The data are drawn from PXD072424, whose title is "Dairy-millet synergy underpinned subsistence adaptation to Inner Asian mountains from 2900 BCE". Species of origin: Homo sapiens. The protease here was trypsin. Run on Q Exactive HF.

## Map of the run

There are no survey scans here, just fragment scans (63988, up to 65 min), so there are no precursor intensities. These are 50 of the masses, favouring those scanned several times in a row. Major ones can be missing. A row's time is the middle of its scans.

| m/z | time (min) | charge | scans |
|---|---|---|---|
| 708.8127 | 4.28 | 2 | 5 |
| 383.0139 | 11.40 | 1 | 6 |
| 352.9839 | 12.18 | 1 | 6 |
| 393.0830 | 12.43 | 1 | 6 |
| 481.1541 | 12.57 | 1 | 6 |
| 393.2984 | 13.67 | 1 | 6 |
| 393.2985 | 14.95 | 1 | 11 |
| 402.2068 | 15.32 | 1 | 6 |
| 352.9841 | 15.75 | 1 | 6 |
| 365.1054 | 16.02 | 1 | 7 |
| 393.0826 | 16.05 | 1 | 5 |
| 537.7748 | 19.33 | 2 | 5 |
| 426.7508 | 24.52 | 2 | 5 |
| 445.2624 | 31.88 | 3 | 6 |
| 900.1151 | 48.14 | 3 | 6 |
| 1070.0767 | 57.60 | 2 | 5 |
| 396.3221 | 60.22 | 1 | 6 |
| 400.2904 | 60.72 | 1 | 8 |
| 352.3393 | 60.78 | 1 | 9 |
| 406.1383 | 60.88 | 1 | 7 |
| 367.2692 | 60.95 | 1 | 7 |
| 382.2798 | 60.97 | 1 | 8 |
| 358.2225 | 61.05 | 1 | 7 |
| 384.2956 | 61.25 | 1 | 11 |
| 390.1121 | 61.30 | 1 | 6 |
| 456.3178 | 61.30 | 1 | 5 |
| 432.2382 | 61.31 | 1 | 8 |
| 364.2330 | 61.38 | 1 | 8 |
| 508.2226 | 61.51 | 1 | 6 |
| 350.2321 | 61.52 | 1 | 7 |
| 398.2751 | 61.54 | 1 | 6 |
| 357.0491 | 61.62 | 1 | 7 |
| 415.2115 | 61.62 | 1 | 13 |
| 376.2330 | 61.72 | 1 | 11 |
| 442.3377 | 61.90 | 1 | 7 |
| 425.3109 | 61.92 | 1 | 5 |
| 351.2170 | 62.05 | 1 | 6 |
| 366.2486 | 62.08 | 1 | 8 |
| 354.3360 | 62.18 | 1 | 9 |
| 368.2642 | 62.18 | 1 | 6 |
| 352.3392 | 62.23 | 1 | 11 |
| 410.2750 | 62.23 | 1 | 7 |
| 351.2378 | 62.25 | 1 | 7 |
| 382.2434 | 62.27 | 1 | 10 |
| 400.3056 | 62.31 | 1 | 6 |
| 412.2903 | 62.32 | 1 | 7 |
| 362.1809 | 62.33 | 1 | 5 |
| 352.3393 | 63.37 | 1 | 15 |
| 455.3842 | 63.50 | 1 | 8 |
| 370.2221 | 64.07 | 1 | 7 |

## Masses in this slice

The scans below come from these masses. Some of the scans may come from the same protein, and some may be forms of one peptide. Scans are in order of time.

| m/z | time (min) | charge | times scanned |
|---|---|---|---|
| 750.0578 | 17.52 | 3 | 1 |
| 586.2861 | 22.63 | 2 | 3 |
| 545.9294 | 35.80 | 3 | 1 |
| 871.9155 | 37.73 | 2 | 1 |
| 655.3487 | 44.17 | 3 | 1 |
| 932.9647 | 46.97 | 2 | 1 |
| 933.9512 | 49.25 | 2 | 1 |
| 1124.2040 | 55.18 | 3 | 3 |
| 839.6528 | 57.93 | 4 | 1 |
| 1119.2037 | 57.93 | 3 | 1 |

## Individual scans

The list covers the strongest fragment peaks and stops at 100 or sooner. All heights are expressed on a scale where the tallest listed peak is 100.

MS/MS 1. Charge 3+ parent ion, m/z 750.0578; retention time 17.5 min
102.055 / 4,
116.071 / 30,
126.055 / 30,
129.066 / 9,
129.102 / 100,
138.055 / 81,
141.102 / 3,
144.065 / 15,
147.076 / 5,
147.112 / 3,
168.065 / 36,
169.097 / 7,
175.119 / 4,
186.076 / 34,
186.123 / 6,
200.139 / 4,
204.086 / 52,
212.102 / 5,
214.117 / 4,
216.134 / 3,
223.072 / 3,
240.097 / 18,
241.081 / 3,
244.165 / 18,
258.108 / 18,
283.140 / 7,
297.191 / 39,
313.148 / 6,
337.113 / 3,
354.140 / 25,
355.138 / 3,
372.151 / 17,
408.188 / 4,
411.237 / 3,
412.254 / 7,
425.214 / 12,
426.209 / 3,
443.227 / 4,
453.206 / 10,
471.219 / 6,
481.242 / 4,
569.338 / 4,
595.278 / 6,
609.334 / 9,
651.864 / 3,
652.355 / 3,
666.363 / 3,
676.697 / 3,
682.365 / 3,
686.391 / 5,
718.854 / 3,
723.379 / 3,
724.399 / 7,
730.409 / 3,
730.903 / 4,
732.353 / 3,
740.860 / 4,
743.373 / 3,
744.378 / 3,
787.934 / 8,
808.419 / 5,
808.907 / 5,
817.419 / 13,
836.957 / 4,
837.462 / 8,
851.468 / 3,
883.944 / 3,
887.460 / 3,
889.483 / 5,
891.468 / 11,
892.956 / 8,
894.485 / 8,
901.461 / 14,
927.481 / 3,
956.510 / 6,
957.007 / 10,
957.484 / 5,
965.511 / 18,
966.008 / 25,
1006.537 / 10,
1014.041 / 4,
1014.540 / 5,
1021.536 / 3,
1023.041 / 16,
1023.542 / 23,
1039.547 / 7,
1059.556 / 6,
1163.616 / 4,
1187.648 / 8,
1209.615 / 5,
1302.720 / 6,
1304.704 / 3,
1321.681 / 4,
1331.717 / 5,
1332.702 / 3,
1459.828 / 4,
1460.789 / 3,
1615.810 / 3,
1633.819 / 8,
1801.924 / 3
Proposed peptide: KAQTAQDFAIIALEDGTPR and O-linked sugar of composition HexNAc1 (+203.079 Da), position not fixed by the fragments, 90%
Protein: Cell adhesion molecule DSCAML1 (DSCAML1, Q8TD84)
Assignments: 102.055 is immonium E, 138.055 is ox HexNAc fragment, 144.065 is ox HexNAc fragment, 168.065 is ox HexNAc-2H2O, 175.119 is y1+, 186.076 is ox HexNAc-H2O, 200.139 is b2+, 204.086 is ox HexNAc, 411.237 is b4-H2O+, 481.242 is b9++, 651.864 is y12++, 682.365 is Y0+++, 686.391 is b13++, 743.373 is b7+, 808.419 is b15++, 808.907 is y15++, 887.460 is b17++, 927.481 is b18-NH3++, 1023.041 is Y0++, 1023.542 is Y0++ 13C, 1187.648 is b11+, 1302.720 is y12+, 1615.810 is b15+

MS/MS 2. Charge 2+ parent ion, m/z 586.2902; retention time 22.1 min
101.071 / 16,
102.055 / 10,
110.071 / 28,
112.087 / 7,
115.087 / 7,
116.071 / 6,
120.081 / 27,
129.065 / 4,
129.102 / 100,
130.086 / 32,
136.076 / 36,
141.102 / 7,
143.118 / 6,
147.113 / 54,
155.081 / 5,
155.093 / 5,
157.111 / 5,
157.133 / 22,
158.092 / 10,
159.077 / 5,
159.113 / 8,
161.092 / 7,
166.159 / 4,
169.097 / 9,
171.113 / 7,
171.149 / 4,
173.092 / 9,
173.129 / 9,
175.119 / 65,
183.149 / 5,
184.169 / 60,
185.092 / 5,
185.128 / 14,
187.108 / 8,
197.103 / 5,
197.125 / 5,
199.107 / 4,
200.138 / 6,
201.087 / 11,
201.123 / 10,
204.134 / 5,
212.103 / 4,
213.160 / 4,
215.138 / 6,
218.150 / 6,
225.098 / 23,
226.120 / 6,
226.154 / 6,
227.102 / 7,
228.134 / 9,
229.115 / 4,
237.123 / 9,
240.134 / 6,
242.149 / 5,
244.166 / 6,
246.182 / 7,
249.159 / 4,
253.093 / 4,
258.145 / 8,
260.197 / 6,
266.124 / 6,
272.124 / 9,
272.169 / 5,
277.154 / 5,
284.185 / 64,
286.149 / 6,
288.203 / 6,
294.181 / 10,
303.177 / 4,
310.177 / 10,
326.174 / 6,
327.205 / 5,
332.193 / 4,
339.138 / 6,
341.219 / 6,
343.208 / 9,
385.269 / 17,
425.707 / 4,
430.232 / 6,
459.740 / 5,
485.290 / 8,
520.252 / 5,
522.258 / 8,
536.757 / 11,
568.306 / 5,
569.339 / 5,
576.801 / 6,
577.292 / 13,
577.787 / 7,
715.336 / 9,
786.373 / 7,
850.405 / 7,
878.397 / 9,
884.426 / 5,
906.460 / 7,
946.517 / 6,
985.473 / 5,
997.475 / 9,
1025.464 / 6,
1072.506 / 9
Proposed peptide: VSQ[+0.9840]NREYFK, 65%; else VSQN[+0.9840]REYFK, 30%
Protein: Neutrophil gelatinase-associated lipocalin (LCN2, P80188)
Assignments (best match): 102.055 is immonium E, 112.087 is immonium R-NH3, 120.081 is immonium F, 129.102 is y1-H2O+, 130.086 is y1-NH3+, 136.076 is immonium Y, 147.113 is y1+, 159.113 is a2+, 169.097 is b2-H2O+, 187.108 is b2+, 277.154 is y2-NH3+, 294.181 is y2+, 536.757 is y8++, 715.336 is b6+, 850.405 is a7+, 878.397 is b7+, 985.473 is y7+, 997.475 is a8+, 1025.464 is b8+, 1072.506 is y8+

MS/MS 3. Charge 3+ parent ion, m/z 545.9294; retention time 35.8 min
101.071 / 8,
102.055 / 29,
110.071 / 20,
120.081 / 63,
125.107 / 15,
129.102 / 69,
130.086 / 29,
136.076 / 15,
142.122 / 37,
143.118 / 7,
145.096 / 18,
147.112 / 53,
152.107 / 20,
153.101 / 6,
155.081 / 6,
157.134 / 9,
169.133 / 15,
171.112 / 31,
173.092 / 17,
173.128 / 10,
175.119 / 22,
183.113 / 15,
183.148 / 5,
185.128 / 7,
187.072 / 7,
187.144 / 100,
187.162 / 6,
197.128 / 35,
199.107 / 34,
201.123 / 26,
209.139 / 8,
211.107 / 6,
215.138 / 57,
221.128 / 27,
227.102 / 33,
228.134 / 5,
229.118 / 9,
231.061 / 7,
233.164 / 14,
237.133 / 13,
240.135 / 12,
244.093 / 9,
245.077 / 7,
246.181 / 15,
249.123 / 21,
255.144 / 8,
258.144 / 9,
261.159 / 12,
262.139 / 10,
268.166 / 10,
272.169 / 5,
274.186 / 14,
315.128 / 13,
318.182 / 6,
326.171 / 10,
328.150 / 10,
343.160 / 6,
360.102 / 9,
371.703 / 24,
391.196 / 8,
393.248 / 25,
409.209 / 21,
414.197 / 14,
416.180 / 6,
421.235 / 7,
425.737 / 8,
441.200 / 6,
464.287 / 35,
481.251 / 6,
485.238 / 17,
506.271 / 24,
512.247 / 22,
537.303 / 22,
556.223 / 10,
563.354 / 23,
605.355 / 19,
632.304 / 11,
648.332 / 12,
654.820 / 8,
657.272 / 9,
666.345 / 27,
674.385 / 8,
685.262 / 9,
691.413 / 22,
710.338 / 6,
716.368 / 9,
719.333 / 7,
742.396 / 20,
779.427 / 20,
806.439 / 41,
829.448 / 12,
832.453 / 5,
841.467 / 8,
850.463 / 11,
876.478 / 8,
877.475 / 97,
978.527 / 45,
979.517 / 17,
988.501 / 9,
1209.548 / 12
Proposed peptide: TPEVDDEALEKFDK, 99%
Protein: Beta-lactoglobulin (LGB, P02754, Bos taurus), a common contaminant
Assignments: 102.055 is immonium E, 120.081 is immonium F, 129.102 is y1-H2O+, 130.086 is y1-NH3+, 147.112 is y1+, 171.112 is a2+, 199.107 is b2+, 262.139 is y2+, 326.171 is PEV internal, 328.150 is b3+, 360.102 is DDE internal, 391.196 is y3-H2O+, 409.209 is y3+, 425.737 is y7++, 441.200 is PEVD internal, 481.251 is y8-H2O++, 512.247 is y13+++, 537.303 is y4+, 556.223 is PEVDD internal, 648.332 is y5-H2O+, 654.820 is y11++, 657.272 is b6+, 666.345 is y5+, 685.262 is PEVDDE internal, 710.338 is y12-H2O++, 719.333 is y12++, 779.427 is y6+, 832.453 is y7-H2O+, 850.463 is y7+, 979.517 is y8+, 1209.548 is y10+

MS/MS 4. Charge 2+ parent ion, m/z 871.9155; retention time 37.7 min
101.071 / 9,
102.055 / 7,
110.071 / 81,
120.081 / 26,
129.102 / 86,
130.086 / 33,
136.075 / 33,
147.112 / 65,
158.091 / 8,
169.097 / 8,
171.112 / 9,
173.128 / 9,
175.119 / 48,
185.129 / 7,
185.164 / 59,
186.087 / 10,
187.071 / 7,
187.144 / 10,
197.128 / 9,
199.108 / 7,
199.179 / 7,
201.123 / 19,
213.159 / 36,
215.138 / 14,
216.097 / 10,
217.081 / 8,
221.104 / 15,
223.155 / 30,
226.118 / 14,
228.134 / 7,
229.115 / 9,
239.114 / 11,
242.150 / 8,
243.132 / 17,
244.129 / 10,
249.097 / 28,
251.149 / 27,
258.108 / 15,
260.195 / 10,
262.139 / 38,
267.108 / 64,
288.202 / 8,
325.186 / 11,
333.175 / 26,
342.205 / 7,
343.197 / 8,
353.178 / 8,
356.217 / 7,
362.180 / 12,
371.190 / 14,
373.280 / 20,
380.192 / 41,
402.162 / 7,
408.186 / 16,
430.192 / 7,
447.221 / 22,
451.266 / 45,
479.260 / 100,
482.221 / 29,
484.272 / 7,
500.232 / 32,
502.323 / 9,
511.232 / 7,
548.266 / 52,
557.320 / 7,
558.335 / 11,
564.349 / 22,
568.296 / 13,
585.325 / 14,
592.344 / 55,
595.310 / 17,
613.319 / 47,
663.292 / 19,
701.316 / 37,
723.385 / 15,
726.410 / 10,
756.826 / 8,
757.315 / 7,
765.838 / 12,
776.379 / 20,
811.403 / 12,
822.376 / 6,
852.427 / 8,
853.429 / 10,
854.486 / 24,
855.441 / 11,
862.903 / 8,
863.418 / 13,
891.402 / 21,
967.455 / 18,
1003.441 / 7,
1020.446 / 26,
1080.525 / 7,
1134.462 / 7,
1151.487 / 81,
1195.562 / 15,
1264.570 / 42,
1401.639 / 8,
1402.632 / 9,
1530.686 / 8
Proposed peptide: VIEHIMEDLDTNADK, 99%
Protein: Protein S100-A9 (S100A9, P06702)
Assignments: 102.055 is immonium E, 110.071 is immonium H, 129.102 is y1-H2O+, 130.086 is y1-NH3+, 147.112 is y1+, 158.091 is NA-CO internal, 185.164 is a2+, 186.087 is NA internal, 187.071 is AD internal, 213.159 is b2+, 215.138 is IE-CO internal, 216.097 is TN internal, 217.081 is DT internal, 223.155 is HI-CO internal, 239.114 is EH-CO internal, 243.132 is IE internal, 244.129 is y2-H2O+, 249.097 is EH-H2O internal, 251.149 is HI internal, 262.139 is y2+, 267.108 is EH internal, 333.175 is y3+, 342.205 is b3+, 362.180 is IEH-H2O internal, 380.192 is IEH internal, 402.162 is DTNA internal, 430.192 is y4-NH3+, 447.221 is y4+, 451.266 is a4+, 479.260 is b4+, 511.232 is EHIM internal, 548.266 is y5+, 564.349 is a5+, 592.344 is b5+, 663.292 is y6+, 701.316 is y12++, 723.385 is b6+, 756.826 is y13-H2O++, 765.838 is y13++, 776.379 is y7+, 822.376 is y14++, 852.427 is b7+, 862.903 is p-H2O++, 891.402 is y8+, 967.455 is b8+, 1020.446 is y9+, 1134.462 is y10-NH3+, 1151.487 is y10+, 1195.562 is b10+, 1264.570 is y11+, 1401.639 is y12+, 1402.632 is y12+ 13C

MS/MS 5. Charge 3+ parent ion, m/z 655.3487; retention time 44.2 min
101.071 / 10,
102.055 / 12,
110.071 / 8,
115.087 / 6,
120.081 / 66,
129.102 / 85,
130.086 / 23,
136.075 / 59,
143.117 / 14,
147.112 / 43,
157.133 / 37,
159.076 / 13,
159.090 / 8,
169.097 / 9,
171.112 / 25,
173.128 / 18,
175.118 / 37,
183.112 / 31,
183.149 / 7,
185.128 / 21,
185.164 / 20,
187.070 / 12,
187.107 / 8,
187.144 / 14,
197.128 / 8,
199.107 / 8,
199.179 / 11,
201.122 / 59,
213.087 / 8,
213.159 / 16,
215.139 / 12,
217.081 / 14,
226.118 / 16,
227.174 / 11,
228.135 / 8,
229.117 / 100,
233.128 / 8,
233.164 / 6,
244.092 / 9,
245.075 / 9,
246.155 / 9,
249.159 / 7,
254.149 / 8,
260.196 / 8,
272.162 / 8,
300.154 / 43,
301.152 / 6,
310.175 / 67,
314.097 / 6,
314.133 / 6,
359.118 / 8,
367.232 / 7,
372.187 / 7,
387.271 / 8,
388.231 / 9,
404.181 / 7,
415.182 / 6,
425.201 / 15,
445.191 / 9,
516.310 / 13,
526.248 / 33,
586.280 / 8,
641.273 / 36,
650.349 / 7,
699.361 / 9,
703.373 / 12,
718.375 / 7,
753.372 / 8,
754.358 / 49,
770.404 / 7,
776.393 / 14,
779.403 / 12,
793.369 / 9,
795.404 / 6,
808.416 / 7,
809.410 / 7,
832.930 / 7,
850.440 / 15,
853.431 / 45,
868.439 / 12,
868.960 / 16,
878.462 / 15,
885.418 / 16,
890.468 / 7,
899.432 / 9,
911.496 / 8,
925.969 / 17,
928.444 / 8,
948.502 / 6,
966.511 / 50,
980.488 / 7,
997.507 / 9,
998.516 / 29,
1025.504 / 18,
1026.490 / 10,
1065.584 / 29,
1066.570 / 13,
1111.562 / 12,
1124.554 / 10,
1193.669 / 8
Proposed peptide: IDALN[+0.9840]ENKVLVLDTDYK, 60%; else IDALNEN[+0.9840]KVLVLDTDYK, 35%
Protein: Beta-lactoglobulin (LGB, P02754, Bos taurus), a common contaminant
Assignments (best match): 102.055 is immonium E, 129.102 is y1-H2O+, 130.086 is y1-NH3+, 136.075 is immonium Y, 147.112 is y1+, 157.133 is AL-CO internal, 159.076 is DA-CO internal, 185.128 is AL internal, 185.164 is VL-CO internal, 187.070 is DA internal, 201.122 is a2+, 213.159 is VL internal, 217.081 is DT internal, 229.117 is b2+, 244.092 is EN internal, 245.075 is N[+0.9840]E internal, 272.162 is a3+, 300.154 is b3+, 310.175 is y2+, 359.118 is N[+0.9840]EN internal, 372.187 is ENK internal, 415.182 is DALN[+0.9840] internal, 425.201 is y3+, 445.191 is LDTD internal, 526.248 is y4+, 641.273 is y5+, 754.358 is y6+, 770.404 is b14++, 776.393 is y13++, 832.930 is y14++, 853.431 is y7+, 899.432 is b8+, 925.969 is y16++, 948.502 is y8-H2O+, 966.511 is y8+, 980.488 is b9-H2O+, 998.516 is b9+, 1065.584 is y9+, 1193.669 is y10+

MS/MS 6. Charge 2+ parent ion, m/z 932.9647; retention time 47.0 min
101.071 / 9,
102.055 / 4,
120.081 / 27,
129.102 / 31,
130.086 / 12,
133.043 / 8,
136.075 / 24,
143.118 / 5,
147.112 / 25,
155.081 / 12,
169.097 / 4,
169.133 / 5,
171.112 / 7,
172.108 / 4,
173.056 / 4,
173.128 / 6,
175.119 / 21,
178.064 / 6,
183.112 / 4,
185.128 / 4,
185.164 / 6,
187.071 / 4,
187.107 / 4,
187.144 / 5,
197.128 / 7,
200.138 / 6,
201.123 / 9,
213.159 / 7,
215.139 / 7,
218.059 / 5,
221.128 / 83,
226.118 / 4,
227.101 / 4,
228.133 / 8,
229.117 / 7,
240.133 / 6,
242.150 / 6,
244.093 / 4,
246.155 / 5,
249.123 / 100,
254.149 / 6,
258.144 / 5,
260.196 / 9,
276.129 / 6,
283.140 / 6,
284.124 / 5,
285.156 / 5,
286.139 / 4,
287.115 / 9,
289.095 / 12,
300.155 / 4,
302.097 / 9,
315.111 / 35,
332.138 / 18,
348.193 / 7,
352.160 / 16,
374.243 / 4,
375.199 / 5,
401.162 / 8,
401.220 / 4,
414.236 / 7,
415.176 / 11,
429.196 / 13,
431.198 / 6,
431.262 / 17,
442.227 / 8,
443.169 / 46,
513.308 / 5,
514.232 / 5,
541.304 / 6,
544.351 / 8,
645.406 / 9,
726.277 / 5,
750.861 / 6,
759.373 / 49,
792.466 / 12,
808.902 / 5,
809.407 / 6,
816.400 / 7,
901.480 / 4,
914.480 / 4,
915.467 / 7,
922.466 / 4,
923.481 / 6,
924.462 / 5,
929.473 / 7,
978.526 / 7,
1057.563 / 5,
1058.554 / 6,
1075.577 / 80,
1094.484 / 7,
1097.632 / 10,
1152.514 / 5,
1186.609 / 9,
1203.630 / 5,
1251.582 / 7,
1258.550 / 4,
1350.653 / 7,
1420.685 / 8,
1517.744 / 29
Proposed peptide: TFVPGC[+57.0215]QPGEFTLGNIK, 99%
Protein: Neutrophil gelatinase-associated lipocalin (LCN2, P80188)
Assignments: 101.071 is immonium Q, 102.055 is immonium E, 120.081 is immonium F, 129.102 is y1-H2O+, 130.086 is y1-NH3+, 133.043 is immonium C(cam), 143.118 is LG-CO internal, 147.112 is y1+, 155.081 is PG internal, 169.133 is VP-CO internal, 171.112 is LG internal, 187.071 is GE internal, 187.144 is TL-CO internal, 197.128 is VP internal, 200.138 is NI-CO internal, 215.139 is TL internal, 218.059 is GC[+57.0215] internal, 221.128 is a2+, 226.118 is QP internal, 228.133 is NI internal, 249.123 is b2+, 254.149 is VPG internal, 260.196 is y2+, 283.140 is QPG internal, 284.124 is PGE internal, 285.156 is LGN internal, 289.095 is C[+57.0215]Q internal, 315.111 is PGC[+57.0215] internal, 348.193 is b3+, 374.243 is y3+, 401.220 is FVPG internal, 414.236 is y4-NH3+, 431.262 is y4+, 443.169 is PGC[+57.0215]Q internal, 544.351 is y5+, 750.861 is y14-NH3++, 759.373 is y14++, 792.466 is y7+, 808.902 is y15++, 809.407 is y15++ 13C, 924.462 is p-NH3++, 978.526 is y9+, 1057.563 is y10-H2O+, 1058.554 is y10-NH3+, 1075.577 is y10+, 1186.609 is y11-NH3+, 1203.630 is y11+, 1420.685 is y13+, 1517.744 is y14+

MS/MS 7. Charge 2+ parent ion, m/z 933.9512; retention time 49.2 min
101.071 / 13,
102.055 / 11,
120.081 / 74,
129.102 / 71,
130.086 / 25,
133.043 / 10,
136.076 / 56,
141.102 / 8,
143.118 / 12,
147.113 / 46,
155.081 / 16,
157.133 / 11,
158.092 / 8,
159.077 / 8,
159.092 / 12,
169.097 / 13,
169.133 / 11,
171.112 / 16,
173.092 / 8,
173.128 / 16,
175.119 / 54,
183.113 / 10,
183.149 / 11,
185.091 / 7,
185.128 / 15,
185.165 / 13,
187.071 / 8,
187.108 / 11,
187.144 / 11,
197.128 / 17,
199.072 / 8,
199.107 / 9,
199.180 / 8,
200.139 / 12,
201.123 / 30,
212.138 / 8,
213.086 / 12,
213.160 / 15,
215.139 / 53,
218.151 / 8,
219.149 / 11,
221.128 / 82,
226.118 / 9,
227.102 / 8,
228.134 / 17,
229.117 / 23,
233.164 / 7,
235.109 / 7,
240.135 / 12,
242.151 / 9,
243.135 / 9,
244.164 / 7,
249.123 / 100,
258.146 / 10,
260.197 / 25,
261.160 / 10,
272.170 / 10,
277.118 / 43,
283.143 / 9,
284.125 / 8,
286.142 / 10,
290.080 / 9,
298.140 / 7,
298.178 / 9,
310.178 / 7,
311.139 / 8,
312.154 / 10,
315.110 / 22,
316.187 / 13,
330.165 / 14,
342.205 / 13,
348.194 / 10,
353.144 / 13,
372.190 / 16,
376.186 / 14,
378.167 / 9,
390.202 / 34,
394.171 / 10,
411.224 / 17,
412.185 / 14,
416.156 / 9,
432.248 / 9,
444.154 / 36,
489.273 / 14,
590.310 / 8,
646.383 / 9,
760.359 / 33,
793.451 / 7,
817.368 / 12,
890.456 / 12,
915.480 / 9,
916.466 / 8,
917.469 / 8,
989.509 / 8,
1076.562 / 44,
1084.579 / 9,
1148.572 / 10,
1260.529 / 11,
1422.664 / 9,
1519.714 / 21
Against scan 6, the neutral mass is about 1.97 Da heavier. Recurring here: that scan's b2+, b3+, y1+ and y2+. Moved by the same mass, divided by the ion's charge: scan 6's y13+ to 1422.664, y14+ to 1519.714, y14++ to 760.359.
Proposed peptide: TFVPGC[+57.0215]Q[+0.9840]PGEFTLGN[+0.9840]IK, 98%
Protein: Neutrophil gelatinase-associated lipocalin (LCN2, P80188)
Assignments: 102.055 is immonium E, 120.081 is immonium F, 129.102 is y1-H2O+, 130.086 is y1-NH3+, 133.043 is immonium C(cam), 147.113 is y1+, 221.128 is a2+, 249.123 is b2+, 260.197 is y2+, 284.125 is Q[+0.9840]PG internal, 286.142 is LGN[+0.9840] internal, 315.110 is PGC[+57.0215] internal, 348.194 is b3+, 378.167 is EFT internal, 432.248 is y4+, 444.154 is PGC[+57.0215]Q[+0.9840] internal, 646.383 is y6+, 760.359 is y14++, 793.451 is y7+, 1076.562 is y10+, 1422.664 is y13+, 1519.714 is y14+

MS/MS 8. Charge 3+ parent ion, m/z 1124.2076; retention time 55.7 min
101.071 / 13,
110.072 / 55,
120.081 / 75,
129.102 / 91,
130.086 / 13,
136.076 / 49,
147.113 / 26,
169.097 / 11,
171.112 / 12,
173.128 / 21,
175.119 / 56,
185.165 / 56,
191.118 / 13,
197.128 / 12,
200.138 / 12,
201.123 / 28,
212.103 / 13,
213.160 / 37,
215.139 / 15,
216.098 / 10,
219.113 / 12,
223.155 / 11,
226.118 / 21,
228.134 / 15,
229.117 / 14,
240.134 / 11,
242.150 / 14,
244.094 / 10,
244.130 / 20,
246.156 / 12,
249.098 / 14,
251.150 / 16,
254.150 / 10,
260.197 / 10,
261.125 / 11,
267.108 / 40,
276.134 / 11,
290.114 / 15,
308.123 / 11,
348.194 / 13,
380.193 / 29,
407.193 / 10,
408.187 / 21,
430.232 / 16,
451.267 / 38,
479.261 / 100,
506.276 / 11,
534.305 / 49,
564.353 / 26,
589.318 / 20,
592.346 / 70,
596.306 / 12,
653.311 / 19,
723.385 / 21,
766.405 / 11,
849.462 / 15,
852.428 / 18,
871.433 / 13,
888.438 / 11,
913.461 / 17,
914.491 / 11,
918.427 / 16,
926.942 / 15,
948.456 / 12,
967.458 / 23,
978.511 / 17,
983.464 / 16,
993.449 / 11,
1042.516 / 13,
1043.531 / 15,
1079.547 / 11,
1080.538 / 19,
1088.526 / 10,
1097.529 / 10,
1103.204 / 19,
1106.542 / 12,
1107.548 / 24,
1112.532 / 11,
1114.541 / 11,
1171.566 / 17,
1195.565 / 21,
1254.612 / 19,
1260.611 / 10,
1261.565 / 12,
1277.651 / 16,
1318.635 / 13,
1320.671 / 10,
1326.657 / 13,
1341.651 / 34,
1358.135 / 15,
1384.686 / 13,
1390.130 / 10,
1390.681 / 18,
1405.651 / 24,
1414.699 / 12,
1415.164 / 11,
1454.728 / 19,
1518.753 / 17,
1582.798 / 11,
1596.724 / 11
Against scan 4, the neutral mass is about 1627.78 Da heavier. The peaks in common include scan 4's b2+, b4+, b5+, b6+, b7+, b8+ and b10+.
Proposed peptide: VIEHIMEDLDTNADKQLSFEEFIM[+15.9949]LM[+15.9949]AR, 99%
Protein: Protein S100-A9 (S100A9, P06702)
Assignments: 101.071 is immonium Q, 110.072 is immonium H, 120.081 is immonium F, 175.119 is y1+, 185.165 is a2+, 213.160 is b2+, 240.134 is b4++, 246.156 is y2+, 348.194 is LSF internal, 380.193 is IEH internal, 451.267 is a4+, 479.261 is b4+, 506.276 is y4+, 564.353 is a5+, 592.346 is b5+, 653.311 is y5+, 723.385 is b6+, 849.462 is y7-CH4SO+, 852.428 is b7+, 913.461 is y7+, 918.427 is b16-NH3++, 926.942 is b16++, 967.458 is b8+, 978.511 is y8-CH4SO+, 1042.516 is y8+, 1080.538 is b9+, 1088.526 is y18++, 1107.548 is y9-CH4SO+, 1195.565 is b10+, 1254.612 is y10-CH4SO+, 1341.651 is y11-CH4SO+, 1358.135 is y23-CH4SO++, 1390.130 is y23++, 1405.651 is y11+, 1454.728 is y12-CH4SO+, 1582.798 is y13-CH4SO+, 1596.724 is b14+

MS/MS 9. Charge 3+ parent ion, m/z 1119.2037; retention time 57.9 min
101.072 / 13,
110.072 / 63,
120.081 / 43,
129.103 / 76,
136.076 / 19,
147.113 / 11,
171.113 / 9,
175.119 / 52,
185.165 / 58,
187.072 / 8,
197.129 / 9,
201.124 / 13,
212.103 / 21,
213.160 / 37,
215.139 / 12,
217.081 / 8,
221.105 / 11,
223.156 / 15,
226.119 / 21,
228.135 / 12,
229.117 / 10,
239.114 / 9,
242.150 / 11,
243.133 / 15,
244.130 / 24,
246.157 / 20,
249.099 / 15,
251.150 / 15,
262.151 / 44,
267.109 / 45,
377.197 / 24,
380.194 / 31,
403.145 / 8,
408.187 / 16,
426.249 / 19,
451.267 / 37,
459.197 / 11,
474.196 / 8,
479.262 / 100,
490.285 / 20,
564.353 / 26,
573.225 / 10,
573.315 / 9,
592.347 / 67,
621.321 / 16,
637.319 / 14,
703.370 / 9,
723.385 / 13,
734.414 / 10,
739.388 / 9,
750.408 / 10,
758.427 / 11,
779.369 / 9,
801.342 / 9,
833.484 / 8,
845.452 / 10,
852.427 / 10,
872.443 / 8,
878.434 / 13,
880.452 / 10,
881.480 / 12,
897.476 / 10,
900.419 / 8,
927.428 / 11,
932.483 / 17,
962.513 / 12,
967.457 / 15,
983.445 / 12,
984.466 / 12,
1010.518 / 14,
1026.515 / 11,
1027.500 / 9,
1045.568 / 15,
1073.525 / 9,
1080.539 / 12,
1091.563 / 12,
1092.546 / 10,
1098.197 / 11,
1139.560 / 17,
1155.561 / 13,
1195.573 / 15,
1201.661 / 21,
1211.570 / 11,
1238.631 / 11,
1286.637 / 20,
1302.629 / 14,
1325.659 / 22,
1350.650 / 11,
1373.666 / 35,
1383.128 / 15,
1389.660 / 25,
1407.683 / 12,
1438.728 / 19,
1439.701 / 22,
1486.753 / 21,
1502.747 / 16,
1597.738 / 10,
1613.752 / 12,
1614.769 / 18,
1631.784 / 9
Relative to scan 8, the neutral mass is about 15.01 Da lighter. Recurring here: that scan's b5+, b6+, b7+, b8+, b9+, b10+, y1+ and y2+.
Proposed peptide: VIEHIMEDLDTNADKQ[+0.9840]LSFEEFIM[+15.9949]LMAR, 95%
Protein: Protein S100-A9 (S100A9, P06702)
Assignments: 110.072 is immonium H, 120.081 is immonium F, 175.119 is y1+, 185.165 is a2+, 213.160 is b2+, 246.157 is y2+, 377.197 is y3+, 380.194 is IEH internal, 451.267 is a4+, 479.262 is b4+, 490.285 is y4+, 564.353 is a5+, 573.315 is y5-CH4SO+, 592.347 is b5+, 637.319 is y5+, 723.385 is b6+, 750.408 is y6+, 852.427 is b7+, 880.452 is y14++, 897.476 is y7+, 927.428 is b16++, 962.513 is y8-CH4SO+, 967.457 is b8+, 1026.515 is y8+, 1027.500 is b18++, 1080.539 is b9+, 1091.563 is y9-CH4SO+, 1155.561 is y9+, 1195.573 is b10+, 1238.631 is y10-CH4SO+, 1302.629 is y10+, 1325.659 is y11-CH4SO+, 1389.660 is y11+, 1502.747 is y12+, 1613.752 is y13-H2O+, 1614.769 is y13-NH3+, 1631.784 is y13+

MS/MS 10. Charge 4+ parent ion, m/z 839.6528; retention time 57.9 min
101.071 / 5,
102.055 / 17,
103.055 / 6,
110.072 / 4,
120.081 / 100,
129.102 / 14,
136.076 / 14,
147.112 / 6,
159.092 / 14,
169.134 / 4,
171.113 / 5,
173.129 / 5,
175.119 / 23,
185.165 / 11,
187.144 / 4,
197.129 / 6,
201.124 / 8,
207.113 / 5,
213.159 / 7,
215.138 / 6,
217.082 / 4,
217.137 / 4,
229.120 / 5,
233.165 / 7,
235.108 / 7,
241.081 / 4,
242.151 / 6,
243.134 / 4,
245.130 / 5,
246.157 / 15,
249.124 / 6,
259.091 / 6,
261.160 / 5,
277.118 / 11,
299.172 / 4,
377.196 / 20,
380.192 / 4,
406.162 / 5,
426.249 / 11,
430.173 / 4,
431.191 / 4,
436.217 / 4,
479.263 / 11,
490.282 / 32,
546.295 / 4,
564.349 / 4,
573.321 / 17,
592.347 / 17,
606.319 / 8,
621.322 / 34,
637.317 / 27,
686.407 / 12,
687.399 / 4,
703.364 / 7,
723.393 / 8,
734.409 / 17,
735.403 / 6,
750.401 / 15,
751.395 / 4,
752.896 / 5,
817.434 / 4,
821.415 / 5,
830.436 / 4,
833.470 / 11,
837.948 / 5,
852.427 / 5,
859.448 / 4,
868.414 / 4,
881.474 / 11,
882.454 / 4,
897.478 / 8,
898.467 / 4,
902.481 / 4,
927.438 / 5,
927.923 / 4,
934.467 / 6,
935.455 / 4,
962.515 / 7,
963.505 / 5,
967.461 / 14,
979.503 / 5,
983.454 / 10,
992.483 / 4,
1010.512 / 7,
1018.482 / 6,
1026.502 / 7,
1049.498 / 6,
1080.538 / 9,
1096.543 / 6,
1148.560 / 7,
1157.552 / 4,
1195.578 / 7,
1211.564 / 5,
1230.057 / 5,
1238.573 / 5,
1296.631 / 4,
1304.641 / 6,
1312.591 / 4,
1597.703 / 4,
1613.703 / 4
Same neutral mass as scan 9, in a different charge state and at about the same time. A modification may sit on another residue here, which would move the fragments between the two sites. The peaks in common include scan 9's y1+, y2+, y3+, y4+, y5+, y6+, y7+ and y8+.
Proposed peptide: VIEHIMEDLDTN[+0.9840]ADKQLSFEEFIM[+15.9949]LMAR, 65%; else VIEHIMEDLDTNADKQ[+0.9840]LSFEEFIM[+15.9949]LMAR, 25%
Protein: Protein S100-A9 (S100A9, P06702)
Assignments (best match): 101.071 is immonium Q, 102.055 is immonium E, 110.072 is immonium H, 120.081 is immonium F, 173.129 is LS-CO internal, 175.119 is y1+, 185.165 is a2+, 201.124 is LS internal, 207.113 is SF-CO internal, 213.159 is b2+, 215.138 is IE-CO internal, 217.082 is DT internal, 217.137 is IM-CO internal, 229.120 is DL internal, 233.165 is FI-CO internal, 235.108 is SF internal, 241.081 is EE-H2O internal, 242.151 is QL internal, 243.134 is IE internal, 245.130 is IM internal, 246.157 is y2+, 249.124 is FE-CO internal, 259.091 is EE internal, 261.160 is FI internal, 277.118 is FE internal, 377.196 is y3+, 380.192 is IEH internal, 406.162 is FEE internal, 479.263 is b4+, 490.282 is y4+, 564.349 is a5+, 573.321 is y5-CH4SO+, 592.347 is b5+, 637.317 is y5+, 686.407 is y6-CH4SO+, 723.393 is b6+, 750.401 is y6+, 833.470 is y7-CH4SO+, 852.427 is b7+, 897.478 is y7+, 927.438 is b16++, 962.515 is y8-CH4SO+, 967.461 is b8+, 1018.482 is b18-H2O++, 1026.502 is y8+, 1080.538 is b9+, 1195.578 is b10+, 1230.057 is b21++, 1296.631 is b11+, 1597.703 is b14+

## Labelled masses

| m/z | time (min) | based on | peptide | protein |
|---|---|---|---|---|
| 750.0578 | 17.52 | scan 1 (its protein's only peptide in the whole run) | KAQTAQDFAIIALEDGTPR with O-linked sugar of composition HexNAc1 (+203.079 Da); the site is not settled | DSCAML1 (rests on one peptide) |
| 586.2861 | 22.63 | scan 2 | VSQ[+0.9840]NREYFK (site uncertain) | LCN2 |
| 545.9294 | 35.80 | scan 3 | TPEVDDEALEKFDK | LGB of Bos taurus, a contaminant |
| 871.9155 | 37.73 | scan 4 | VIEHIMEDLDTNADK | S100A9 |
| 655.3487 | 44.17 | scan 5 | IDALN[+0.9840]ENKVLVLDTDYK (site uncertain) | LGB of Bos taurus, a contaminant |
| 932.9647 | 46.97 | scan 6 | TFVPGC[+57.0215]QPGEFTLGNIK | LCN2 |
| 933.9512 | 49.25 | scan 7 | TFVPGC[+57.0215]Q[+0.9840]PGEFTLGN[+0.9840]IK | LCN2 |
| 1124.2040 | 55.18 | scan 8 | VIEHIMEDLDTNADKQLSFEEFIM[+15.9949]LM[+15.9949]AR | S100A9 |
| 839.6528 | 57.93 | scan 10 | VIEHIMEDLDTN[+0.9840]ADKQLSFEEFIM[+15.9949]LMAR (site uncertain) | S100A9 |
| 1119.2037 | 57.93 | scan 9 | VIEHIMEDLDTNADKQ[+0.9840]LSFEEFIM[+15.9949]LMAR | S100A9 |

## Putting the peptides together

- Scans 2, 6 and 7: 2 peptides of Neutrophil gelatinase-associated lipocalin (LCN2, P80188). These scans cover residues 102-118 and 146-154 of its 198 residues.
- Scans 3 and 5: 2 peptides of Beta-lactoglobulin (LGB, P02754, Bos taurus), a common contaminant. These scans cover residues 100-116 and 141-154 of its 178 residues.
- Scans 4, 8, 9 and 10: 2 peptides of Protein S100-A9 (S100A9, P06702). These scans cover residues 58-85 of its 114 residues.